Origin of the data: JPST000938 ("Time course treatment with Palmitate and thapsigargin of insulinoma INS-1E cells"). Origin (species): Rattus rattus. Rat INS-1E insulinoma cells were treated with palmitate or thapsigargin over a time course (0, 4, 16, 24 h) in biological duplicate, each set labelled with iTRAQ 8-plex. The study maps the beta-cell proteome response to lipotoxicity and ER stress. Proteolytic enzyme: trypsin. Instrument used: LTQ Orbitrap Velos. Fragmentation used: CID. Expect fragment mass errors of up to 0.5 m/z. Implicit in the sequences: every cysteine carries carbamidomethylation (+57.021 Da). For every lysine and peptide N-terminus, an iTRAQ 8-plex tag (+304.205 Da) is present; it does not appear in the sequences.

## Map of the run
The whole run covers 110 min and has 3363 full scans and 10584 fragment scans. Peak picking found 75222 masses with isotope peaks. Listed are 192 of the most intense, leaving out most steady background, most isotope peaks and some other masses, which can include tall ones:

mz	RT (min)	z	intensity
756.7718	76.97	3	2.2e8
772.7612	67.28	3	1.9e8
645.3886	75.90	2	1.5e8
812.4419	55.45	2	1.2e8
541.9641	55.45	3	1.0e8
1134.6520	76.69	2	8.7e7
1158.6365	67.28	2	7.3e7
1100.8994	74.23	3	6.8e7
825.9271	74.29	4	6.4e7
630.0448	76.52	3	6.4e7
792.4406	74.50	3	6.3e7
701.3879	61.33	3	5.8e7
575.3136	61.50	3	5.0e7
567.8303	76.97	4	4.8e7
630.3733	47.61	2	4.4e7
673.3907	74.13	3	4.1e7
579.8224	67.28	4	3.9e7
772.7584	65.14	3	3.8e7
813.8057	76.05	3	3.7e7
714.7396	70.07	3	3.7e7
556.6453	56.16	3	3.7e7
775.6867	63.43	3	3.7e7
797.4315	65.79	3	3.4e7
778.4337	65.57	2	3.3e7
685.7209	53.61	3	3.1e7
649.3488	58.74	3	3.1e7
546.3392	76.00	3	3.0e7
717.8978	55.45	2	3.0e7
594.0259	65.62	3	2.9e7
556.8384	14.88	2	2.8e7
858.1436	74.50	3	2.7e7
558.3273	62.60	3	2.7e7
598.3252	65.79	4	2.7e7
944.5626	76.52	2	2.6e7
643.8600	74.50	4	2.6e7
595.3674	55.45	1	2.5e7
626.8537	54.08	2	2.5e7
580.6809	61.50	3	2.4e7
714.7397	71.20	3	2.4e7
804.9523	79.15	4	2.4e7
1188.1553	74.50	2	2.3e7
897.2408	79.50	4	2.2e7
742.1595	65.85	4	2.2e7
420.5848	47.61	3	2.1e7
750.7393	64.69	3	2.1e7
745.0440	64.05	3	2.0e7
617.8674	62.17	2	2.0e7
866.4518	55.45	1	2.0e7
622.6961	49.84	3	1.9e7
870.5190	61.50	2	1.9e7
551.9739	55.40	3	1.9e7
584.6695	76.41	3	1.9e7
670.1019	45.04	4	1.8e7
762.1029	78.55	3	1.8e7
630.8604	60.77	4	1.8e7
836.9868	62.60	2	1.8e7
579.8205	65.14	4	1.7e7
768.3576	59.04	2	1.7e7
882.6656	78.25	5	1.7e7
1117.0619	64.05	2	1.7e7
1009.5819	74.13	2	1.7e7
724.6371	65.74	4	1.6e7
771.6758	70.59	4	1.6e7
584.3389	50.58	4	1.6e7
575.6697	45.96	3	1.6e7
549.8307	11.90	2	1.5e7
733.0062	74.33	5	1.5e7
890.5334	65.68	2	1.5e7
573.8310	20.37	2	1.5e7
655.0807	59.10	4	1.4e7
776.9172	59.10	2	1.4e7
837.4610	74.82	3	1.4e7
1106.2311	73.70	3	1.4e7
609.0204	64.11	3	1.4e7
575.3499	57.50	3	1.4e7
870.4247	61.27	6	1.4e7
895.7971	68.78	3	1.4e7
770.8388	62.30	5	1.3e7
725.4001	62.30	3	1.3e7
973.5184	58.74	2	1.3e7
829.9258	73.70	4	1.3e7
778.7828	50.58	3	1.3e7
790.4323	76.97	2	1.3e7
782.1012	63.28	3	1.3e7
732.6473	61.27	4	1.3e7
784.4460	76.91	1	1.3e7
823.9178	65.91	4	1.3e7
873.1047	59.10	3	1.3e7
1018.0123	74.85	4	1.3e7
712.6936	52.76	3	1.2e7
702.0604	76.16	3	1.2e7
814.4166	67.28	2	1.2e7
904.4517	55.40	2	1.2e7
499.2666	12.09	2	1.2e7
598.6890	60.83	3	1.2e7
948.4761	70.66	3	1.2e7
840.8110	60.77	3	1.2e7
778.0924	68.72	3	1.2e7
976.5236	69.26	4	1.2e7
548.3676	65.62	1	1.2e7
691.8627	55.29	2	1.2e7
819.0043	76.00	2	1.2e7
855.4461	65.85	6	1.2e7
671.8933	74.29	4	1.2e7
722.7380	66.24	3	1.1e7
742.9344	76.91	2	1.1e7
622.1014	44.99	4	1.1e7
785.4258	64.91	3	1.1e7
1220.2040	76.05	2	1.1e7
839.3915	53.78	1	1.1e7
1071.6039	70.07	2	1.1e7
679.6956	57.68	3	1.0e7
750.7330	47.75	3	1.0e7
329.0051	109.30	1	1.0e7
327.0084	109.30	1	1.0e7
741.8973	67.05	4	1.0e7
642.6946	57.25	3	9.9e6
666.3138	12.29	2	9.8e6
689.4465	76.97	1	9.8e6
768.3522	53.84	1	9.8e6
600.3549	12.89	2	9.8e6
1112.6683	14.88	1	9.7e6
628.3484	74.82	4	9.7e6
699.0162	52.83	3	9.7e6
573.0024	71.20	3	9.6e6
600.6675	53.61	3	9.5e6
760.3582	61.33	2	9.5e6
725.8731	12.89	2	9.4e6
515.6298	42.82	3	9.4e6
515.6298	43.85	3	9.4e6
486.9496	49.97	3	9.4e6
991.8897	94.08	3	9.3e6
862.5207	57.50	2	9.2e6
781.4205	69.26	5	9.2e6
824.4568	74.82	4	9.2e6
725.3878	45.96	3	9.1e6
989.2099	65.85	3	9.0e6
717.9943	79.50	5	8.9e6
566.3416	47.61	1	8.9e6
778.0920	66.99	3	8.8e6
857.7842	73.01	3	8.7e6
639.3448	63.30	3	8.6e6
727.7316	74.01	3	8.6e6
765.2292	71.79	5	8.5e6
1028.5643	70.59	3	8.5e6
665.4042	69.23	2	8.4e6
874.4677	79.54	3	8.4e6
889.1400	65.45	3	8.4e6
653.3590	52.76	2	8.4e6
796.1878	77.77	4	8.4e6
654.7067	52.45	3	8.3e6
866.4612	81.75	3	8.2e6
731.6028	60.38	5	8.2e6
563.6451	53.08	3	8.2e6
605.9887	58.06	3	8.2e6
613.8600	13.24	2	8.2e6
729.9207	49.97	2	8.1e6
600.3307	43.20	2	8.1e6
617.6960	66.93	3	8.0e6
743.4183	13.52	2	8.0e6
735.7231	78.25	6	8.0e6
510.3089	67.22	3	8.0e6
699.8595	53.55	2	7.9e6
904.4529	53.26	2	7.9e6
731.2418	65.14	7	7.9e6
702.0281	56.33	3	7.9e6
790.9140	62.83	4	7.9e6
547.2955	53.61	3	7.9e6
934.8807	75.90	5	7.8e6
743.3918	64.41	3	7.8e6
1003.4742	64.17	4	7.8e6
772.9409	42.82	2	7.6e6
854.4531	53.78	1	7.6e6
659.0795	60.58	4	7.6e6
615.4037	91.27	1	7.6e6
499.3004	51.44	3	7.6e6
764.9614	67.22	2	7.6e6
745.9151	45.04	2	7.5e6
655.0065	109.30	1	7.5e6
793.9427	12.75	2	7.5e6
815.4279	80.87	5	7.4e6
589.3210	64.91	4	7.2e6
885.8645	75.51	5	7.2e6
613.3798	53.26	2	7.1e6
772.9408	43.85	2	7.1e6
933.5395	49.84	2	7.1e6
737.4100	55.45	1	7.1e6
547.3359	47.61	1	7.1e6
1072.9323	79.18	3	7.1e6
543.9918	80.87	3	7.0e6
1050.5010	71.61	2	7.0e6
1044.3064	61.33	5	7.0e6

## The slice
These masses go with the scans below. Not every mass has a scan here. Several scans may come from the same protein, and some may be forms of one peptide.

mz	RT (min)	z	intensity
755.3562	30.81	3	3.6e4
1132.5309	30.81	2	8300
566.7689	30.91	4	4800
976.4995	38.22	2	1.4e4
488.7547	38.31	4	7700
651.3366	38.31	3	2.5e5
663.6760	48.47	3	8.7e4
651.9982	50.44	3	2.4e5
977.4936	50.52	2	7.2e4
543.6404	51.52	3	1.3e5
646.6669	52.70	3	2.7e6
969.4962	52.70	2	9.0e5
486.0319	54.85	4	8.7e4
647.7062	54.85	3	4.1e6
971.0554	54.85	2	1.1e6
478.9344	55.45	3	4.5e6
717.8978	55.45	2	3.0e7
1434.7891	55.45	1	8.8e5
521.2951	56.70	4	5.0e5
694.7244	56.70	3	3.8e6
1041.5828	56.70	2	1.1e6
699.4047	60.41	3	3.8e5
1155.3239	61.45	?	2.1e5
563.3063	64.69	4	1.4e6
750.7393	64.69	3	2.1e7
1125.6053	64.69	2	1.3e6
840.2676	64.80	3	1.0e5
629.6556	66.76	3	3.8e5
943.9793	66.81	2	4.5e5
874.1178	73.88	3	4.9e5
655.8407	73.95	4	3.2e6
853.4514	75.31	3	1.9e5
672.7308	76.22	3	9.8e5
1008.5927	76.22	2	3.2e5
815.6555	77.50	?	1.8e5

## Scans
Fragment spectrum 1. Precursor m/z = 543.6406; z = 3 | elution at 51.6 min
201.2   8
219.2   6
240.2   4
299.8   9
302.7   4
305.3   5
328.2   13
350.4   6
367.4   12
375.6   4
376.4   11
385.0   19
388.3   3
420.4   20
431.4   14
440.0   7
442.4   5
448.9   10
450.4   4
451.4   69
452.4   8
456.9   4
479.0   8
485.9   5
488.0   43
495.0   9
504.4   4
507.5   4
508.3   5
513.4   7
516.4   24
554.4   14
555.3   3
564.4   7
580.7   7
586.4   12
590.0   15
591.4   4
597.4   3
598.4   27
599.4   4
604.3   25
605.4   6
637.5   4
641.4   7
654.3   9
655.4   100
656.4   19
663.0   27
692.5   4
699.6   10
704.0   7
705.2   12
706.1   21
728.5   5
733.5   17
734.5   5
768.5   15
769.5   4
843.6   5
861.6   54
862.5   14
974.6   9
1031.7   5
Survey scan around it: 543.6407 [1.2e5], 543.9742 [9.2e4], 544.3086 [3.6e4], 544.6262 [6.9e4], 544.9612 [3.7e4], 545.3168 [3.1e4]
Best match: DIAEQLGM(ox)K
Reliability: very strong, 99%
Protein: NADH dehydrogenase [ubiquinone] 1 alpha subcomplex subunit 10, mitochondrial (Ndufa10, Q561S0, Rattus norvegicus)
Assigned peaks: 655.4 y3, 451.4 y1, 861.6 b5, 488.0 b6 2+, 598.4 y2, 604.3 b3, 516.4 b7 2+, 420.4 b1, 385.0 y4 2+, 656.4 y3 13C, 733.5 b4, 768.5 y4, 590.0 b8 2+, 431.4 b5 2+, 862.5 b5 13C, 328.2 y3 2+, 586.4 b3-H2O, 367.4 b4 2+, 448.9 y5 2+, 299.8 y2 2+, 974.6 b6, 479.0 b6-H2O 2+, 452.4 y1 13C, 513.4 y6 2+, 1031.7 b7, 734.5 b4 13C, 637.5 y3-H2O, 507.5 b7-H2O 2+, 769.5 y4 13C, 599.4 y2 13C

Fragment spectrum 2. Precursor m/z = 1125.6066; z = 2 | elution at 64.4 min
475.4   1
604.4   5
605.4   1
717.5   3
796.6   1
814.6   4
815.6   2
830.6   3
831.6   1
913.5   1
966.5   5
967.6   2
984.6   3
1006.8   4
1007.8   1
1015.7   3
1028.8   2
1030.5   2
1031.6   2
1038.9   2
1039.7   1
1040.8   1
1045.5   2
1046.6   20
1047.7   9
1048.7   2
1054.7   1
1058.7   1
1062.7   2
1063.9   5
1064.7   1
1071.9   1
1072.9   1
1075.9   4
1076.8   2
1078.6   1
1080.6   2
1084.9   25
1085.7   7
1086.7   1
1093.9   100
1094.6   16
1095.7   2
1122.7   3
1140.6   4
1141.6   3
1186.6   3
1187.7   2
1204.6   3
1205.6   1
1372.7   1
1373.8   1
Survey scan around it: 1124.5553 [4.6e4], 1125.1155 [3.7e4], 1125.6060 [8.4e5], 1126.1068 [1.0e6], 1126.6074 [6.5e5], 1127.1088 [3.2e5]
Best match: GLEILTDM(ox)SRPVQLSDR
Reliability: strong, 90%
Protein: T-complex protein 1 subunit delta (Cct4, Q7TPB1, Rattus norvegicus)
Assigned peaks: 1046.6 b7, 1047.7 b7 13C, 604.4 b3, 814.6 y7, 830.6 b5, 1186.6 y10-H2O, 1204.6 y10, 815.6 y7 13C, 1205.6 y10 13C, 605.4 b3 13C, 831.6 b5 13C

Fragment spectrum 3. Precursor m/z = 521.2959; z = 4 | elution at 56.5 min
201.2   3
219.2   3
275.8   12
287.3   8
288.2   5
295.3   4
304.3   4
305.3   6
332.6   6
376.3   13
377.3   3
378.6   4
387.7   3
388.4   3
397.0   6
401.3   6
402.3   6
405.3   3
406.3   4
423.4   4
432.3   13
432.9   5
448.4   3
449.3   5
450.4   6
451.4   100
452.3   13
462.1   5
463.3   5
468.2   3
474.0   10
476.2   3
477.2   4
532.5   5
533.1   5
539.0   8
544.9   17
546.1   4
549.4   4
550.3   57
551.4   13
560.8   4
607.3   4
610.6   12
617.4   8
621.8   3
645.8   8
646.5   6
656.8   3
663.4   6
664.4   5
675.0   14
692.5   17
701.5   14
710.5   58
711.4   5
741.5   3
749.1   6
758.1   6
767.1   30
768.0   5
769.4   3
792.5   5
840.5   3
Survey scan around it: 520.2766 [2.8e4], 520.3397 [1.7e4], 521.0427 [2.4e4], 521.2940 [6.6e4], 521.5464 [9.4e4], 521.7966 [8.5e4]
Best match: ASSGGQAEQLDALVK
Reliability: very strong, 99%
Protein: Glutaredoxin-related protein 5, mitochondrial (Glrx5, D4ADD7, Rattus norvegicus)
Assigned peaks: 451.4 y1, 550.3 y2 or b3, 767.1 y12 2+ or b13 2+, 675.0 b11 2+, 452.3 y1 13C, 432.3 b7 2+, 376.3 b1, 610.6 y8 2+, 275.8 y2 2+ or b3 2+, 617.4 b10 2+, 663.4 y3, 463.3 b2, 792.5 b6, 607.3 b4, 377.3 b1 13C

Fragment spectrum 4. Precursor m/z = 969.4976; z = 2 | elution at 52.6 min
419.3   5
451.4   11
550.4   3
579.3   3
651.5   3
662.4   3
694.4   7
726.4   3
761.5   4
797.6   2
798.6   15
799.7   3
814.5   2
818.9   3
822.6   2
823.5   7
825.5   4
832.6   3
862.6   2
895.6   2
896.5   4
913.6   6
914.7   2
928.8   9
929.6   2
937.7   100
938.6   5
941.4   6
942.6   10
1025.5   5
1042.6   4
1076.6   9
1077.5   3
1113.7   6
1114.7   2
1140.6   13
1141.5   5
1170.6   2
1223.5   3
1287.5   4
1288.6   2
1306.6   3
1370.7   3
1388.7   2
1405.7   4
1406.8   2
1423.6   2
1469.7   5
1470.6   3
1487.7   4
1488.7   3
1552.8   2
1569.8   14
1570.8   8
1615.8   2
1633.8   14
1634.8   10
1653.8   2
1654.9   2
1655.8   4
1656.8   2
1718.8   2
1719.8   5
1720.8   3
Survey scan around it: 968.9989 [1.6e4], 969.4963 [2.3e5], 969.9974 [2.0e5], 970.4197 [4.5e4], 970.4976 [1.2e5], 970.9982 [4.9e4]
Best match: NCM(ox)VAEDFTVK
Reliability: very strong, 99%
Protein: Insulin-like growth factor 1 receptor (Igf1r, P24062, Rattus norvegicus)
Assigned peaks: 798.6 y4, 1140.6 b7, 451.4 y1, 1113.7 y7, 913.6 y5, 1025.5 b6, 1141.5 b7 13C, 419.3 b1, 1469.7 b10-H2O, 1487.7 b10, 825.5 b4, 1287.5 b8, 1042.6 y6, 1370.7 b9-H2O, 579.3 b2, 799.7 y4 13C, 550.4 y2, 1488.7 b10 13C, 651.5 y3, 726.4 b3, 914.7 y5 13C, 1114.7 y7 13C, 895.6 y5-H2O, 1288.6 b8 13C, 1388.7 b9

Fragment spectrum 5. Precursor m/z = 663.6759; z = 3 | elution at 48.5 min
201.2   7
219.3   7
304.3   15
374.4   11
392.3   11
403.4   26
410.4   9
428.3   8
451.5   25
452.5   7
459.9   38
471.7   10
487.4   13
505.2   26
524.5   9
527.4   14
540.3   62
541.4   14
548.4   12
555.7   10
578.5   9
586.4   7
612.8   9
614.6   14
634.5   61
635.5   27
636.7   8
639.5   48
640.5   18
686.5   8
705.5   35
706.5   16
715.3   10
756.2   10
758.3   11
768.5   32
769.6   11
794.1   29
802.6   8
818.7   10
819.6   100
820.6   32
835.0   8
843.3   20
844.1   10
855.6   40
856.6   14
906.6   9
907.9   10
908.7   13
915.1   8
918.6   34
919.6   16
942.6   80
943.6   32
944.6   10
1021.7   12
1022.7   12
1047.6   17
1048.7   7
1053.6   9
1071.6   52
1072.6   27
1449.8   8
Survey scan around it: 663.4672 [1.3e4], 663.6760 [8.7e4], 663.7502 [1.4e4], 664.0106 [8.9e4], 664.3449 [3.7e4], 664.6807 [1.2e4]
Best match: SIEANVESSEVHVER
Reliability: very strong, 99%
Protein: Syntaxin-12 (Stx12, G3V7P1, Rattus norvegicus)
Assigned peaks: 819.6 b5, 942.6 y8, 540.3 y4, 634.5 b3, 1071.6 y9, 639.5 y5, 855.6 y7, 459.9 b6 2+, 705.5 b4, 918.6 b6, 943.6 y8 13C, 768.5 y6, 820.6 b5 13C, 794.1 b12 2+, 635.5 b3 13C, 1072.6 y9 13C, 403.4 y3, 640.5 y5 13C, 1047.6 b7, 919.6 b6 13C, 706.5 b4 13C, 304.3 y2, 541.4 y4 13C, 527.4 y9-H2O 2+ or y14-H2O 3+, 856.6 y7 13C, 487.4 b2-H2O, 392.3 b1, 769.6 y6 13C, 907.9 b14 2+, 471.7 y8 2+, 410.4 b5 2+, 524.5 b7 2+, 1053.6 y9-H2O, 1449.8 b11, 428.3 y7 2+, 802.6 b5-NH3, 1048.7 b7 13C

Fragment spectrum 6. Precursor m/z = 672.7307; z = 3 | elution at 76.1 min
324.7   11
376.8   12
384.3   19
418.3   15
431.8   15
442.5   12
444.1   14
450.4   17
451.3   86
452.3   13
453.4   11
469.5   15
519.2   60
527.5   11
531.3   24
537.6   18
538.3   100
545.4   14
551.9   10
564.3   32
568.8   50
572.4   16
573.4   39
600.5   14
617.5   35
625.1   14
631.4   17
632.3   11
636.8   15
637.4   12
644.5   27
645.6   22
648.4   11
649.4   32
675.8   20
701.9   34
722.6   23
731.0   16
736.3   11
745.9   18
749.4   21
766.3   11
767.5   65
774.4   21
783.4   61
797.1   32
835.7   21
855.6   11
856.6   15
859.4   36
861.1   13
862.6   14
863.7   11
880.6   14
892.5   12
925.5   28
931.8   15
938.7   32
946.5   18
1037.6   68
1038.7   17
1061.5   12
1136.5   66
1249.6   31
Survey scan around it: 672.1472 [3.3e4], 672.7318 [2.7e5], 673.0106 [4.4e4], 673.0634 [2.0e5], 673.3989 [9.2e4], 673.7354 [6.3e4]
Best match: ILDYEVVLTQSK
Reliability: very strong, 99%
Protein: Interleukin-6 receptor subunit beta (Il6st, P40190, Rattus norvegicus)
Assigned peaks: 538.3 y2, 451.3 y1, 1037.6 b6, 1136.5 b7, 767.5 y4, 783.4 b11 2+, 519.2 b6 2+, 568.8 b7 2+, 938.7 b5, 1249.6 b8, 531.3 b2, 749.4 y4-H2O, 675.8 b9 2+, 384.3 y4 2+, 1038.7 b6 13C, 731.0 b10-H2O 2+, 418.3 b1, 880.6 y5, 862.6 y5-H2O, 452.3 y1 13C, 648.4 y3-H2O

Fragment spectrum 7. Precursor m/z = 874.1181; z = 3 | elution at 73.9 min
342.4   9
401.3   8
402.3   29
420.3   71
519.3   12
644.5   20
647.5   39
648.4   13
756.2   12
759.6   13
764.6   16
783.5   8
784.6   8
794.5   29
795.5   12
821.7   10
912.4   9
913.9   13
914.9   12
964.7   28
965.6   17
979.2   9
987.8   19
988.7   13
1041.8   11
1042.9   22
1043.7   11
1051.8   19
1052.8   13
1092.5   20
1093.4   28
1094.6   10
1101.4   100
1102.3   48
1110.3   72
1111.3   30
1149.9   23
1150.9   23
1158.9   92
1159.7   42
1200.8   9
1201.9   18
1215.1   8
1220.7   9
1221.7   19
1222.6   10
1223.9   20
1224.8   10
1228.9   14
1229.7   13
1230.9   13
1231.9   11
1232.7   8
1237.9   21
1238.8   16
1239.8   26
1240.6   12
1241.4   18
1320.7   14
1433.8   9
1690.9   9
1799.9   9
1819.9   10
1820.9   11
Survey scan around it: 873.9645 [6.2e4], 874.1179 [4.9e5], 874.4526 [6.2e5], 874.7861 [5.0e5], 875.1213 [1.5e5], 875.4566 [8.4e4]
Best match: DVQFAVEQVLQEEHFDARR
Reliability: very strong, 99%
Protein: Acylamino-acid-releasing enzyme (Apeh, P13676, Rattus norvegicus)
Assigned peaks: 1101.4 y18 2+, 1110.3 b16 2+, 420.3 b1, 647.5 b3, 402.3 y3, 794.5 b4, 964.7 b6, 1223.9 b18 2+, 987.8 y16 2+, 1051.8 y17 2+, 1221.7 b8, 965.6 b6 13C, 764.6 y12 2+, 1320.7 b9, 648.4 b3 13C, 519.3 b2, 795.5 b4 13C, 1820.9 b13 13C, 1819.9 b13, 1222.6 b8 13C, 979.2 b14 2+, 912.4 y7-H2O, 1433.8 b10, 1690.9 b12, 401.3 y6 2+, 784.6 y6-NH3, 783.5 y6-H2O

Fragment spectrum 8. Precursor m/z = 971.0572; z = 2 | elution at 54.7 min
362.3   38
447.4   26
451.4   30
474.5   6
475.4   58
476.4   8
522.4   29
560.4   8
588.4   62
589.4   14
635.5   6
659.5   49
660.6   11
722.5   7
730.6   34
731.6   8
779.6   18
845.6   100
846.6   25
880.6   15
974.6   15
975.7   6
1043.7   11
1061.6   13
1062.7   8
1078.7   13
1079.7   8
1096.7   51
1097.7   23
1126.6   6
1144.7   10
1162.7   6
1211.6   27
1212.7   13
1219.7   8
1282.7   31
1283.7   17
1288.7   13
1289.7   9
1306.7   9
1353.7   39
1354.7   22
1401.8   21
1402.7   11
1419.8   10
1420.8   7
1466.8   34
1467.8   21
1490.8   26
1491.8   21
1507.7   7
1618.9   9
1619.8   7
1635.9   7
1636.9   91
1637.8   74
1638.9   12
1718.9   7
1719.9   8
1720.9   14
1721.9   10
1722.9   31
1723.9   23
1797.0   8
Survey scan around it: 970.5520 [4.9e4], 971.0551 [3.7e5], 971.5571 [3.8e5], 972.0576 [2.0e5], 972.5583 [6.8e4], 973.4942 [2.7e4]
Best match: GILAADESTGSIAK
Reliability: very strong, 99%
Protein: Fructose-bisphosphate aldolase A (Aldoa, P05065, Rattus norvegicus)
Assigned peaks: 845.6 b6, 588.4 b3, 475.4 b2, 1096.7 y8, 659.5 b4, 1353.7 y11, 362.3 b1, 1466.8 y12, 730.6 b5, 1282.7 y10, 451.4 y1, 522.4 y2, 1211.6 y9, 447.4 a2, 1490.8 b13, 846.6 b6 13C, 1097.7 y8 13C, 1354.7 y11 13C, 1491.8 b13 13C, 1401.8 b12-H2O, 1467.8 y12 13C, 779.6 y5, 1283.7 y10 13C, 974.6 b7, 880.6 y6, 589.4 b3 13C, 1212.7 y9 13C, 1078.7 y8-H2O, 1061.6 b8, 1288.7 b11-H2O, 1043.7 b8-H2O, 660.6 b4 13C, 1402.7 b12-H2O 13C, 1419.8 b12, 1144.7 b9-H2O, 1306.7 b11, 1289.7 b11-H2O 13C, 731.6 b5 13C, 1062.7 b8 13C, 1219.7 b10, 476.4 b2 13C, 560.4 a3, 722.5 y4, 1420.8 b12 13C, 1162.7 b9, 975.7 b7 13C, 635.5 y3

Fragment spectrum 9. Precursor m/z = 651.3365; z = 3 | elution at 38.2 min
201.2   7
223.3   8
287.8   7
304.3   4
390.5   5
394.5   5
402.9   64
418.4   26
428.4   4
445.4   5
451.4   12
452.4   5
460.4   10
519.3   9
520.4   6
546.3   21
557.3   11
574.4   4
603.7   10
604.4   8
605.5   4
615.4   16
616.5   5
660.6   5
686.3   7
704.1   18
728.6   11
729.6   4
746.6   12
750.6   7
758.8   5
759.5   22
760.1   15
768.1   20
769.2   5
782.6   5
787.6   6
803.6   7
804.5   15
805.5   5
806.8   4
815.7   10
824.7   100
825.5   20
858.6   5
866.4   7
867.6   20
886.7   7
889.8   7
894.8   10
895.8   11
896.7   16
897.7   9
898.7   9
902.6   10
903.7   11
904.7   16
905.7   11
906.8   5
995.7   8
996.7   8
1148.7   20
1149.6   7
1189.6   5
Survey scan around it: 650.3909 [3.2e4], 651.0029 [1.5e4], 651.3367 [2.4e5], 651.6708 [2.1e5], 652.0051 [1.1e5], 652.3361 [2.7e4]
Best match: LQSIGTEN(deam)TEENRR
Reliability: very strong, 99%
Protein: Fructose-bisphosphate aldolase A (Aldoa, P05065, Rattus norvegicus)
Assigned peaks: 402.9 y6 2+ or y10 3+, 418.4 b1, 546.3 b2, 768.1 y13 2+, 1148.7 b8, 704.1 y12 2+, 904.7 b6, 615.4 b3-H2O, 804.5 y6, 451.4 y7-H2O 2+, 746.6 b4, 557.3 y4-NH3, 905.7 b6 13C, 728.6 b4-H2O, 603.7 y10 2+, 460.4 y7 2+, 223.3 y3 2+, 803.6 b5, 287.8 y4 2+, 886.7 b6-H2O, 445.4 y3, 390.5 a1, 660.6 y11 2+, 1189.6 y10-NH3, 805.5 y6 13C, 574.4 y4, 428.4 y3-NH3

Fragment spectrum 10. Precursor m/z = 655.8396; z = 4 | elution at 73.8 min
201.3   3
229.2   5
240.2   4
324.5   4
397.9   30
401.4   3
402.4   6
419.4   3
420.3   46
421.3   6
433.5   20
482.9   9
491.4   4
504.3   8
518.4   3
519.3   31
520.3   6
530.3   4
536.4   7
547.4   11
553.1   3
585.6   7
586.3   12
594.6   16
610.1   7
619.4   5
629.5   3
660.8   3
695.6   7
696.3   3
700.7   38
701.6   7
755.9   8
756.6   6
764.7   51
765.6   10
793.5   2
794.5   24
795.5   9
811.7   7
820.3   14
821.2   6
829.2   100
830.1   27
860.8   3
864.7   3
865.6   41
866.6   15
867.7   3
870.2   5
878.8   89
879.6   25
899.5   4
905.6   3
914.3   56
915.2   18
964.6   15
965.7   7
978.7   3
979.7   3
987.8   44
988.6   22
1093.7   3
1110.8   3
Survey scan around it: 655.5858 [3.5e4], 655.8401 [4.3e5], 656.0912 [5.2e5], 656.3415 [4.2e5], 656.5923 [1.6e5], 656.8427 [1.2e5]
The same neutral mass as scan 7, at another charge and at about the same time. Shared peaks include scan 7's b1, b2, b4, b6, y3, y12 2+ and y16 2+.
Best match: DVQFAVEQVLQEEHFDARR
Reliability: very strong, 99%
Protein: Acylamino-acid-releasing enzyme (Apeh, P13676, Rattus norvegicus)
Assigned peaks: 829.2 y13 2+, 878.8 y14 2+, 914.3 y15 2+, 764.7 y12 2+, 420.3 b1, 987.8 y16 2+, 865.6 b5, 700.7 y11 2+, 519.3 b2, 397.9 b4 2+, 794.5 b4, 433.5 b5 2+, 594.6 y9 2+, 866.6 b5 13C, 964.6 b6, 795.5 b4 13C, 482.9 b6 2+, 965.7 b6 13C, 421.3 b1 13C, 520.3 b2 13C, 402.4 y3, 619.4 a3, 530.3 y8 2+, 491.4 a2, 629.5 b3-H2O, 1093.7 b7

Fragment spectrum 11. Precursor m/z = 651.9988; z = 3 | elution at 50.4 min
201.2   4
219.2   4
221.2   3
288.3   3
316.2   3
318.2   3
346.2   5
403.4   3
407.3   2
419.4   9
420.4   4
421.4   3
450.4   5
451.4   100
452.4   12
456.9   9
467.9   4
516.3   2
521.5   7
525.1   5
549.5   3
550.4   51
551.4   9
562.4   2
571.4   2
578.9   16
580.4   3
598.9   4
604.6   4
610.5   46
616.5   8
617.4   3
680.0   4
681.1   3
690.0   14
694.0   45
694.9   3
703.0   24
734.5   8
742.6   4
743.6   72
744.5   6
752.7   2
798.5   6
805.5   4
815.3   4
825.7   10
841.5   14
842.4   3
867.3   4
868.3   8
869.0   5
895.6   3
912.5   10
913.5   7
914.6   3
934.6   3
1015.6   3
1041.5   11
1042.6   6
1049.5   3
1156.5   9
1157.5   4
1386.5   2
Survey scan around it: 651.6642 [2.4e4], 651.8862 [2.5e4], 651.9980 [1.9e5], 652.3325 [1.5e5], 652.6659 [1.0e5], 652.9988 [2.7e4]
Against scan 4, the neutral mass is about 15.99 Da heavier. The peaks in common include scan 4's b1, y1, y2 and y4. Shifted by that mass: that scan's b4 to 841.5, b6 to 1041.5, b7 to 1156.5.
Best match: NCM(diox)VAEDFTVK
Reliability: strong, 90%
Protein: Insulin-like growth factor 1 receptor (Igf1r, P24062, Rattus norvegicus)
Assigned peaks: 451.4 y1, 743.6 b10-H2O 2+, 550.4 y2, 694.0 b9-H2O 2+, 703.0 b9 2+, 578.9 b7 2+, 841.5 b4, 452.4 y1 13C, 1041.5 b6, 912.5 b5, 419.4 b1, 456.9 b5 2+, 1156.5 b7, 551.4 y2 13C, 798.5 y4, 1157.5 b7 13C, 842.4 b4 13C

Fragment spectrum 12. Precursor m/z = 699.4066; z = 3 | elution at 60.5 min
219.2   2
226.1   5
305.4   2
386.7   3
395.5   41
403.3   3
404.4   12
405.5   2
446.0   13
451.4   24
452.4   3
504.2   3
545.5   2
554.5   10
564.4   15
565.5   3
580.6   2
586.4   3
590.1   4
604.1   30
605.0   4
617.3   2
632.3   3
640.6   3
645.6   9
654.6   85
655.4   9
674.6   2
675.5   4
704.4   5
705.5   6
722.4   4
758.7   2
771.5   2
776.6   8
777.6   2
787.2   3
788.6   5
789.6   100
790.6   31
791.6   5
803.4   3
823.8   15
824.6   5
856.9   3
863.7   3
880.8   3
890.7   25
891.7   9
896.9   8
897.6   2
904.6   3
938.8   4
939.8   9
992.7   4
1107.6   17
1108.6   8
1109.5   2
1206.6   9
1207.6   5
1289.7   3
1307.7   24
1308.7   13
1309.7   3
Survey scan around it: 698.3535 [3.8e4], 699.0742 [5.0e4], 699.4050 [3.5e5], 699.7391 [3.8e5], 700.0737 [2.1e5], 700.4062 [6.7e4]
Best match: VSLTASEDVTPQLK
Reliability: very strong, 99%
Protein: Trophinin (AABR07037520.1, M0R5Z6, Rattus norvegicus)
Assigned peaks: 789.6 y4, 654.6 b10 2+, 395.5 y4 2+, 790.6 y4 13C, 604.1 b9 2+, 890.7 y5, 451.4 y1, 1307.7 b10, 1107.6 b8, 564.4 y2, 823.8 b13 2+, 446.0 y5 2+, 1308.7 b10 13C, 404.4 b1, 554.5 b8 2+, 1206.6 b9, 891.7 y5 13C, 645.6 b10-H2O 2+, 776.6 b5, 1108.6 b8 13C, 705.5 b4, 1207.6 b9 13C, 992.7 b7, 675.5 y3-NH3, 863.7 b6, 452.4 y1 13C, 565.5 y2 13C, 1289.7 b10-H2O, 586.4 b3-H2O, 771.5 y4-H2O, 545.5 b8-H2O 2+, 777.6 b5 13C, 405.5 b1 13C

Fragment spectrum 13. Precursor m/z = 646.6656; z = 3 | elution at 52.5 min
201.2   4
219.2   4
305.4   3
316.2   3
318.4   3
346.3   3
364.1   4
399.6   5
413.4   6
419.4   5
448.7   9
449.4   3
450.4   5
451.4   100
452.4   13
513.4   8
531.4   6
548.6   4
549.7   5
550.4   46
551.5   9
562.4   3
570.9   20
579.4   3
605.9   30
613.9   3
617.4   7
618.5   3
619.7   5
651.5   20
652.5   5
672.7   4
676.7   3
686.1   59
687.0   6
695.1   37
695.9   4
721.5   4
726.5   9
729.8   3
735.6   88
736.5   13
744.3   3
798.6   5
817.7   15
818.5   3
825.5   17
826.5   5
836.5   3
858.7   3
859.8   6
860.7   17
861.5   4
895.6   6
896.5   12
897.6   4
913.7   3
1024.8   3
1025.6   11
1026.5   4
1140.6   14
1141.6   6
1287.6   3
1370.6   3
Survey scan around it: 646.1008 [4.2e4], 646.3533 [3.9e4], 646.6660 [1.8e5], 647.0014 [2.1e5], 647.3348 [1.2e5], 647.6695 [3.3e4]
The same neutral mass as scan 4, at another charge and at about the same time. The peaks in common include scan 4's b6, b7, b8, y1, y2, y3, y4 and y5.
Best match: NCM(ox)VAEDFTVK
Reliability: very strong, 99%
Protein: Insulin-like growth factor 1 receptor (Igf1r, P24062, Rattus norvegicus)
Assigned peaks: 451.4 y1, 735.6 b10-H2O 2+, 686.1 b9-H2O 2+, 550.4 y2, 695.1 b9 2+, 570.9 b7 2+, 651.5 y3, 825.5 b4, 1140.6 b7, 452.4 y1 13C, 896.5 b5, 1025.6 b6, 726.5 b3, 551.5 y2 13C, 895.6 y5-H2O, 1141.6 b7 13C, 652.5 y3 13C, 798.6 y4, 826.5 b4 13C, 419.4 b1, 897.6 b5 13C, 1026.5 b6 13C, 913.7 y5, 579.4 b2, 1287.6 b8

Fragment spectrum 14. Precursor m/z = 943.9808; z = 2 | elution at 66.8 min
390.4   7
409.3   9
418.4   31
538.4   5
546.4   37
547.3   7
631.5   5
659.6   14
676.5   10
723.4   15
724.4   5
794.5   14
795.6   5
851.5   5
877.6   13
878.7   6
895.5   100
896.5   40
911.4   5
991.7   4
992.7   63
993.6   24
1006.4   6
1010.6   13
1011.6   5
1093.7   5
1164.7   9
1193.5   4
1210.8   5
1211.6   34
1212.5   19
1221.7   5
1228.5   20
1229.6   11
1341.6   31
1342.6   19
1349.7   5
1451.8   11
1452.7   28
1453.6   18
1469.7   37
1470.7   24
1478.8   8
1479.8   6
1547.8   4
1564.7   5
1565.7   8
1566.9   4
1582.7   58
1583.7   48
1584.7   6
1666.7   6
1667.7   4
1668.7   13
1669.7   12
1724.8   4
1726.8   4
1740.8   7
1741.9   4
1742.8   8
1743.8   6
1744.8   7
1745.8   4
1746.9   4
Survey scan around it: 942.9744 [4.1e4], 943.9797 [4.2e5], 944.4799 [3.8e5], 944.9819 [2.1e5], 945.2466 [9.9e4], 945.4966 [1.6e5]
Best match: LQIW(diox)DTAGQESFR
Reliability: strong, 90%
Protein: Ras-related protein Rab-2A (Rab2a, P05712, Rattus norvegicus)
Assigned peaks: 895.5 y8, 992.7 b5, 896.5 y8 13C, 1469.7 y12, 546.4 b2, 1211.6 y10-NH3, 1341.6 y11, 418.4 b1, 1452.7 y12-NH3, 1470.7 y12 13C, 993.6 b5 13C, 1228.5 y10, 1342.6 y11 13C, 1212.5 y10-NH3 13C, 1453.6 y12-NH3 13C, 723.4 y6, 659.6 b3, 794.5 y7, 1010.6 y9, 877.6 b4, 1229.6 y10 13C, 1451.8 y12-H2O, 1164.7 b7, 409.3 y3, 1478.8 b10, 1565.7 b11, 547.3 b2 13C, 390.4 a1, 878.7 b4 13C, 1479.8 b10 13C, 538.4 y4, 724.4 y6 13C, 631.5 a3, 1093.7 b6, 1011.6 y9 13C, 1349.7 b9, 1221.7 b8, 795.6 y7 13C, 1547.8 b11-H2O, 1566.9 b11 13C

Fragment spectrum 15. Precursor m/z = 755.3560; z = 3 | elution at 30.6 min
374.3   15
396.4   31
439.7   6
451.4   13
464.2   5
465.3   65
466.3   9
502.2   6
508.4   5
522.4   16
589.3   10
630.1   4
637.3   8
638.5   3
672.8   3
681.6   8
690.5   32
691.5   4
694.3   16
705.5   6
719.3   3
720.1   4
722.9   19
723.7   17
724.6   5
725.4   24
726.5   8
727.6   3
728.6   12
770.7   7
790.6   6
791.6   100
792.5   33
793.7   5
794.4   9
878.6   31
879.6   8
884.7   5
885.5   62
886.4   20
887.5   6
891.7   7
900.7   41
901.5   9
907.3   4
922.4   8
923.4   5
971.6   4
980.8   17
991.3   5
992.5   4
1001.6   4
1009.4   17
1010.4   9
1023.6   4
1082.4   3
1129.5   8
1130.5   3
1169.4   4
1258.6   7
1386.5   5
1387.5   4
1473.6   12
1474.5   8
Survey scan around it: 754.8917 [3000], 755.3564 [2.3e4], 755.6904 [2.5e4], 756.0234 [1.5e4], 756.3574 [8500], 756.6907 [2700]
Best match: CPYCPM(ox)EQSPGDAK
Reliability: very strong, 99%
Protein: Required for meiotic nuclear division 5 homolog A (Rmnd5a, A0ABK0M194, Rattus norvegicus)
Assigned peaks: 791.6 y5, 465.3 b1, 885.5 b4, 900.7 y13 2+, 792.5 y5 13C, 690.5 y10 2+, 396.4 y5 2+, 878.6 y6, 725.4 b3, 886.4 b4 13C, 522.4 y2, 451.4 y1, 728.6 b9-H2O 2+, 1473.6 b9, 466.3 b1 13C, 1474.5 b9 13C, 1129.5 b6, 637.3 y3, 726.5 b3 13C, 879.6 y6 13C, 1258.6 b7, 1386.5 b8, 630.1 b7 2+, 1387.5 b8 13C, 638.5 y3 13C, 1130.5 b6 13C

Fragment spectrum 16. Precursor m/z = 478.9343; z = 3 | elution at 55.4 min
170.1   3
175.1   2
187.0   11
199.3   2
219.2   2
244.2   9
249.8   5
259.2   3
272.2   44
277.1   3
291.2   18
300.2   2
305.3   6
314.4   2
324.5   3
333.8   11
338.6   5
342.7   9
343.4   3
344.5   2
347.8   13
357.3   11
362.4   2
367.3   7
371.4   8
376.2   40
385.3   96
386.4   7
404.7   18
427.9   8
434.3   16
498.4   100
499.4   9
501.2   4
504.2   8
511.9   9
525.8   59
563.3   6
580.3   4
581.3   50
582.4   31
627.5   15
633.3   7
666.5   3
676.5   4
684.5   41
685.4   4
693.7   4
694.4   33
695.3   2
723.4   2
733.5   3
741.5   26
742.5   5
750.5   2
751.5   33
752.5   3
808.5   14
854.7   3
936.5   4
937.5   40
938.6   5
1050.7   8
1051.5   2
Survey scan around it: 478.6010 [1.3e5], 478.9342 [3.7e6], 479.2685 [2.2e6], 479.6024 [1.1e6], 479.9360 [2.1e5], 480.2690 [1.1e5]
Best match: EM(ox)LGGEIIPR
Reliability: very strong, 99%
Protein: DNA damage-binding protein 1 (Ddb1, Q9ESW0, Rattus norvegicus)
Assigned peaks: 498.4 y4, 385.3 y3, 525.8 b7 2+, 581.3 b2, 272.2 y2, 684.5 y6, 937.5 b6, 376.2 b4 2+, 694.4 b3, 751.5 b4, 741.5 y7, 404.7 b5 2+, 291.2 b2 2+, 434.3 b1, 627.5 y5, 808.5 b5, 347.8 b3 2+, 333.8 y6-H2O 2+, 499.4 y4 13C, 342.7 y6 2+, 371.4 y7 2+, 427.9 y8 2+, 1050.7 b7, 386.4 y3 13C, 367.3 y3-H2O, 305.3 y5-H2O 2+, 563.3 b2-H2O, 249.8 y4 2+, 938.6 b6 13C, 742.5 y7 13C, 685.4 y6 13C, 676.5 b3-H2O, 733.5 b4-H2O, 752.5 b4 13C, 854.7 y8, 695.3 b3 13C, 314.4 y5 2+, 362.4 y7-H2O 2+, 1051.5 b7 13C

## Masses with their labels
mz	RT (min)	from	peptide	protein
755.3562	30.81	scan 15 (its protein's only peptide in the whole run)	CPYCPM(ox)EQSPGDAK	Rmnd5a (rests on one peptide)
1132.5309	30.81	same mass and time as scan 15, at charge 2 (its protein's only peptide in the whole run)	CPYCPM(ox)EQSPGDAK	Rmnd5a (rests on one peptide)
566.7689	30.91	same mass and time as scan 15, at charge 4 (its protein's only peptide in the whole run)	CPYCPM(ox)EQSPGDAK	Rmnd5a (rests on one peptide)
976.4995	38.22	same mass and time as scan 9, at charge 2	LQSIGTEN(deam)TEENRR	Aldoa
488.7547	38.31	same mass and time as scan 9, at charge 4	LQSIGTEN(deam)TEENRR	Aldoa
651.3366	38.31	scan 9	LQSIGTEN(deam)TEENRR	Aldoa
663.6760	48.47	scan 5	SIEANVESSEVHVER	Stx12
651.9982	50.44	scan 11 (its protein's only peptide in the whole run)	NCM(diox)VAEDFTVK	Igf1r (rests on one peptide)
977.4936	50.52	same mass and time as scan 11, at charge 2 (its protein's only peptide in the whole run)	NCM(diox)VAEDFTVK	Igf1r (rests on one peptide)
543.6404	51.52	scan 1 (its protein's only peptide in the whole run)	DIAEQLGM(ox)K	Ndufa10 (rests on one peptide)
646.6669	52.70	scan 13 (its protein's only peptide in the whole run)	NCM(ox)VAEDFTVK	Igf1r (rests on one peptide)
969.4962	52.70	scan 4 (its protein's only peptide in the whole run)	NCM(ox)VAEDFTVK	Igf1r (rests on one peptide)
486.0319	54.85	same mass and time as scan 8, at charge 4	GILAADESTGSIAK	Aldoa
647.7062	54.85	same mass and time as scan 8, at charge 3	GILAADESTGSIAK	Aldoa
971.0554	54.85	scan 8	GILAADESTGSIAK	Aldoa
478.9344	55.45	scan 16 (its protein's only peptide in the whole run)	EM(ox)LGGEIIPR	Ddb1 (rests on one peptide)
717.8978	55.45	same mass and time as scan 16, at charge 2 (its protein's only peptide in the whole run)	EM(ox)LGGEIIPR	Ddb1 (rests on one peptide)
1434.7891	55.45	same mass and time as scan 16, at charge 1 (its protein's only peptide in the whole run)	EM(ox)LGGEIIPR	Ddb1 (rests on one peptide)
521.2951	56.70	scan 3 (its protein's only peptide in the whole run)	ASSGGQAEQLDALVK	Glrx5 (rests on one peptide)
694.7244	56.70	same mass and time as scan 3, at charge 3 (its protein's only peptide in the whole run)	ASSGGQAEQLDALVK	Glrx5 (rests on one peptide)
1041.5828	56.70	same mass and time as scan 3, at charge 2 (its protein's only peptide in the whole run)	ASSGGQAEQLDALVK	Glrx5 (rests on one peptide)
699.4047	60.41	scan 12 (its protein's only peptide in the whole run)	VSLTASEDVTPQLK	Trophinin (M0R5Z6) (rests on one peptide)
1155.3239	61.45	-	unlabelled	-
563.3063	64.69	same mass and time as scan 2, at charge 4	GLEILTDM(ox)SRPVQLSDR	Cct4
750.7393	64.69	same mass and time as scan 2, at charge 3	GLEILTDM(ox)SRPVQLSDR	Cct4
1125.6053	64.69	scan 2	GLEILTDM(ox)SRPVQLSDR	Cct4
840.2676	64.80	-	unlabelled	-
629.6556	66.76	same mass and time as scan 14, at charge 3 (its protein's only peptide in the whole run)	LQIW(diox)DTAGQESFR	Rab2a (rests on one peptide)
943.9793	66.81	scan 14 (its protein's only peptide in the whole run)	LQIW(diox)DTAGQESFR	Rab2a (rests on one peptide)
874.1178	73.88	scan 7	DVQFAVEQVLQEEHFDARR	Apeh
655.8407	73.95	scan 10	DVQFAVEQVLQEEHFDARR	Apeh
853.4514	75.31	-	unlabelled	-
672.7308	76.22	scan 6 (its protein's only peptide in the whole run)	ILDYEVVLTQSK	Il6st (rests on one peptide)
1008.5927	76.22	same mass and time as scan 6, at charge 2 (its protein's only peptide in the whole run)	ILDYEVVLTQSK	Il6st (rests on one peptide)
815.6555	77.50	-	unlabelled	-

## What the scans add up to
- Scans 8 and 9: 2 peptides of Fructose-bisphosphate aldolase A (Aldoa, P05065, Rattus norvegicus). These scans cover residues 29-42 and 44-57 of its 364 residues.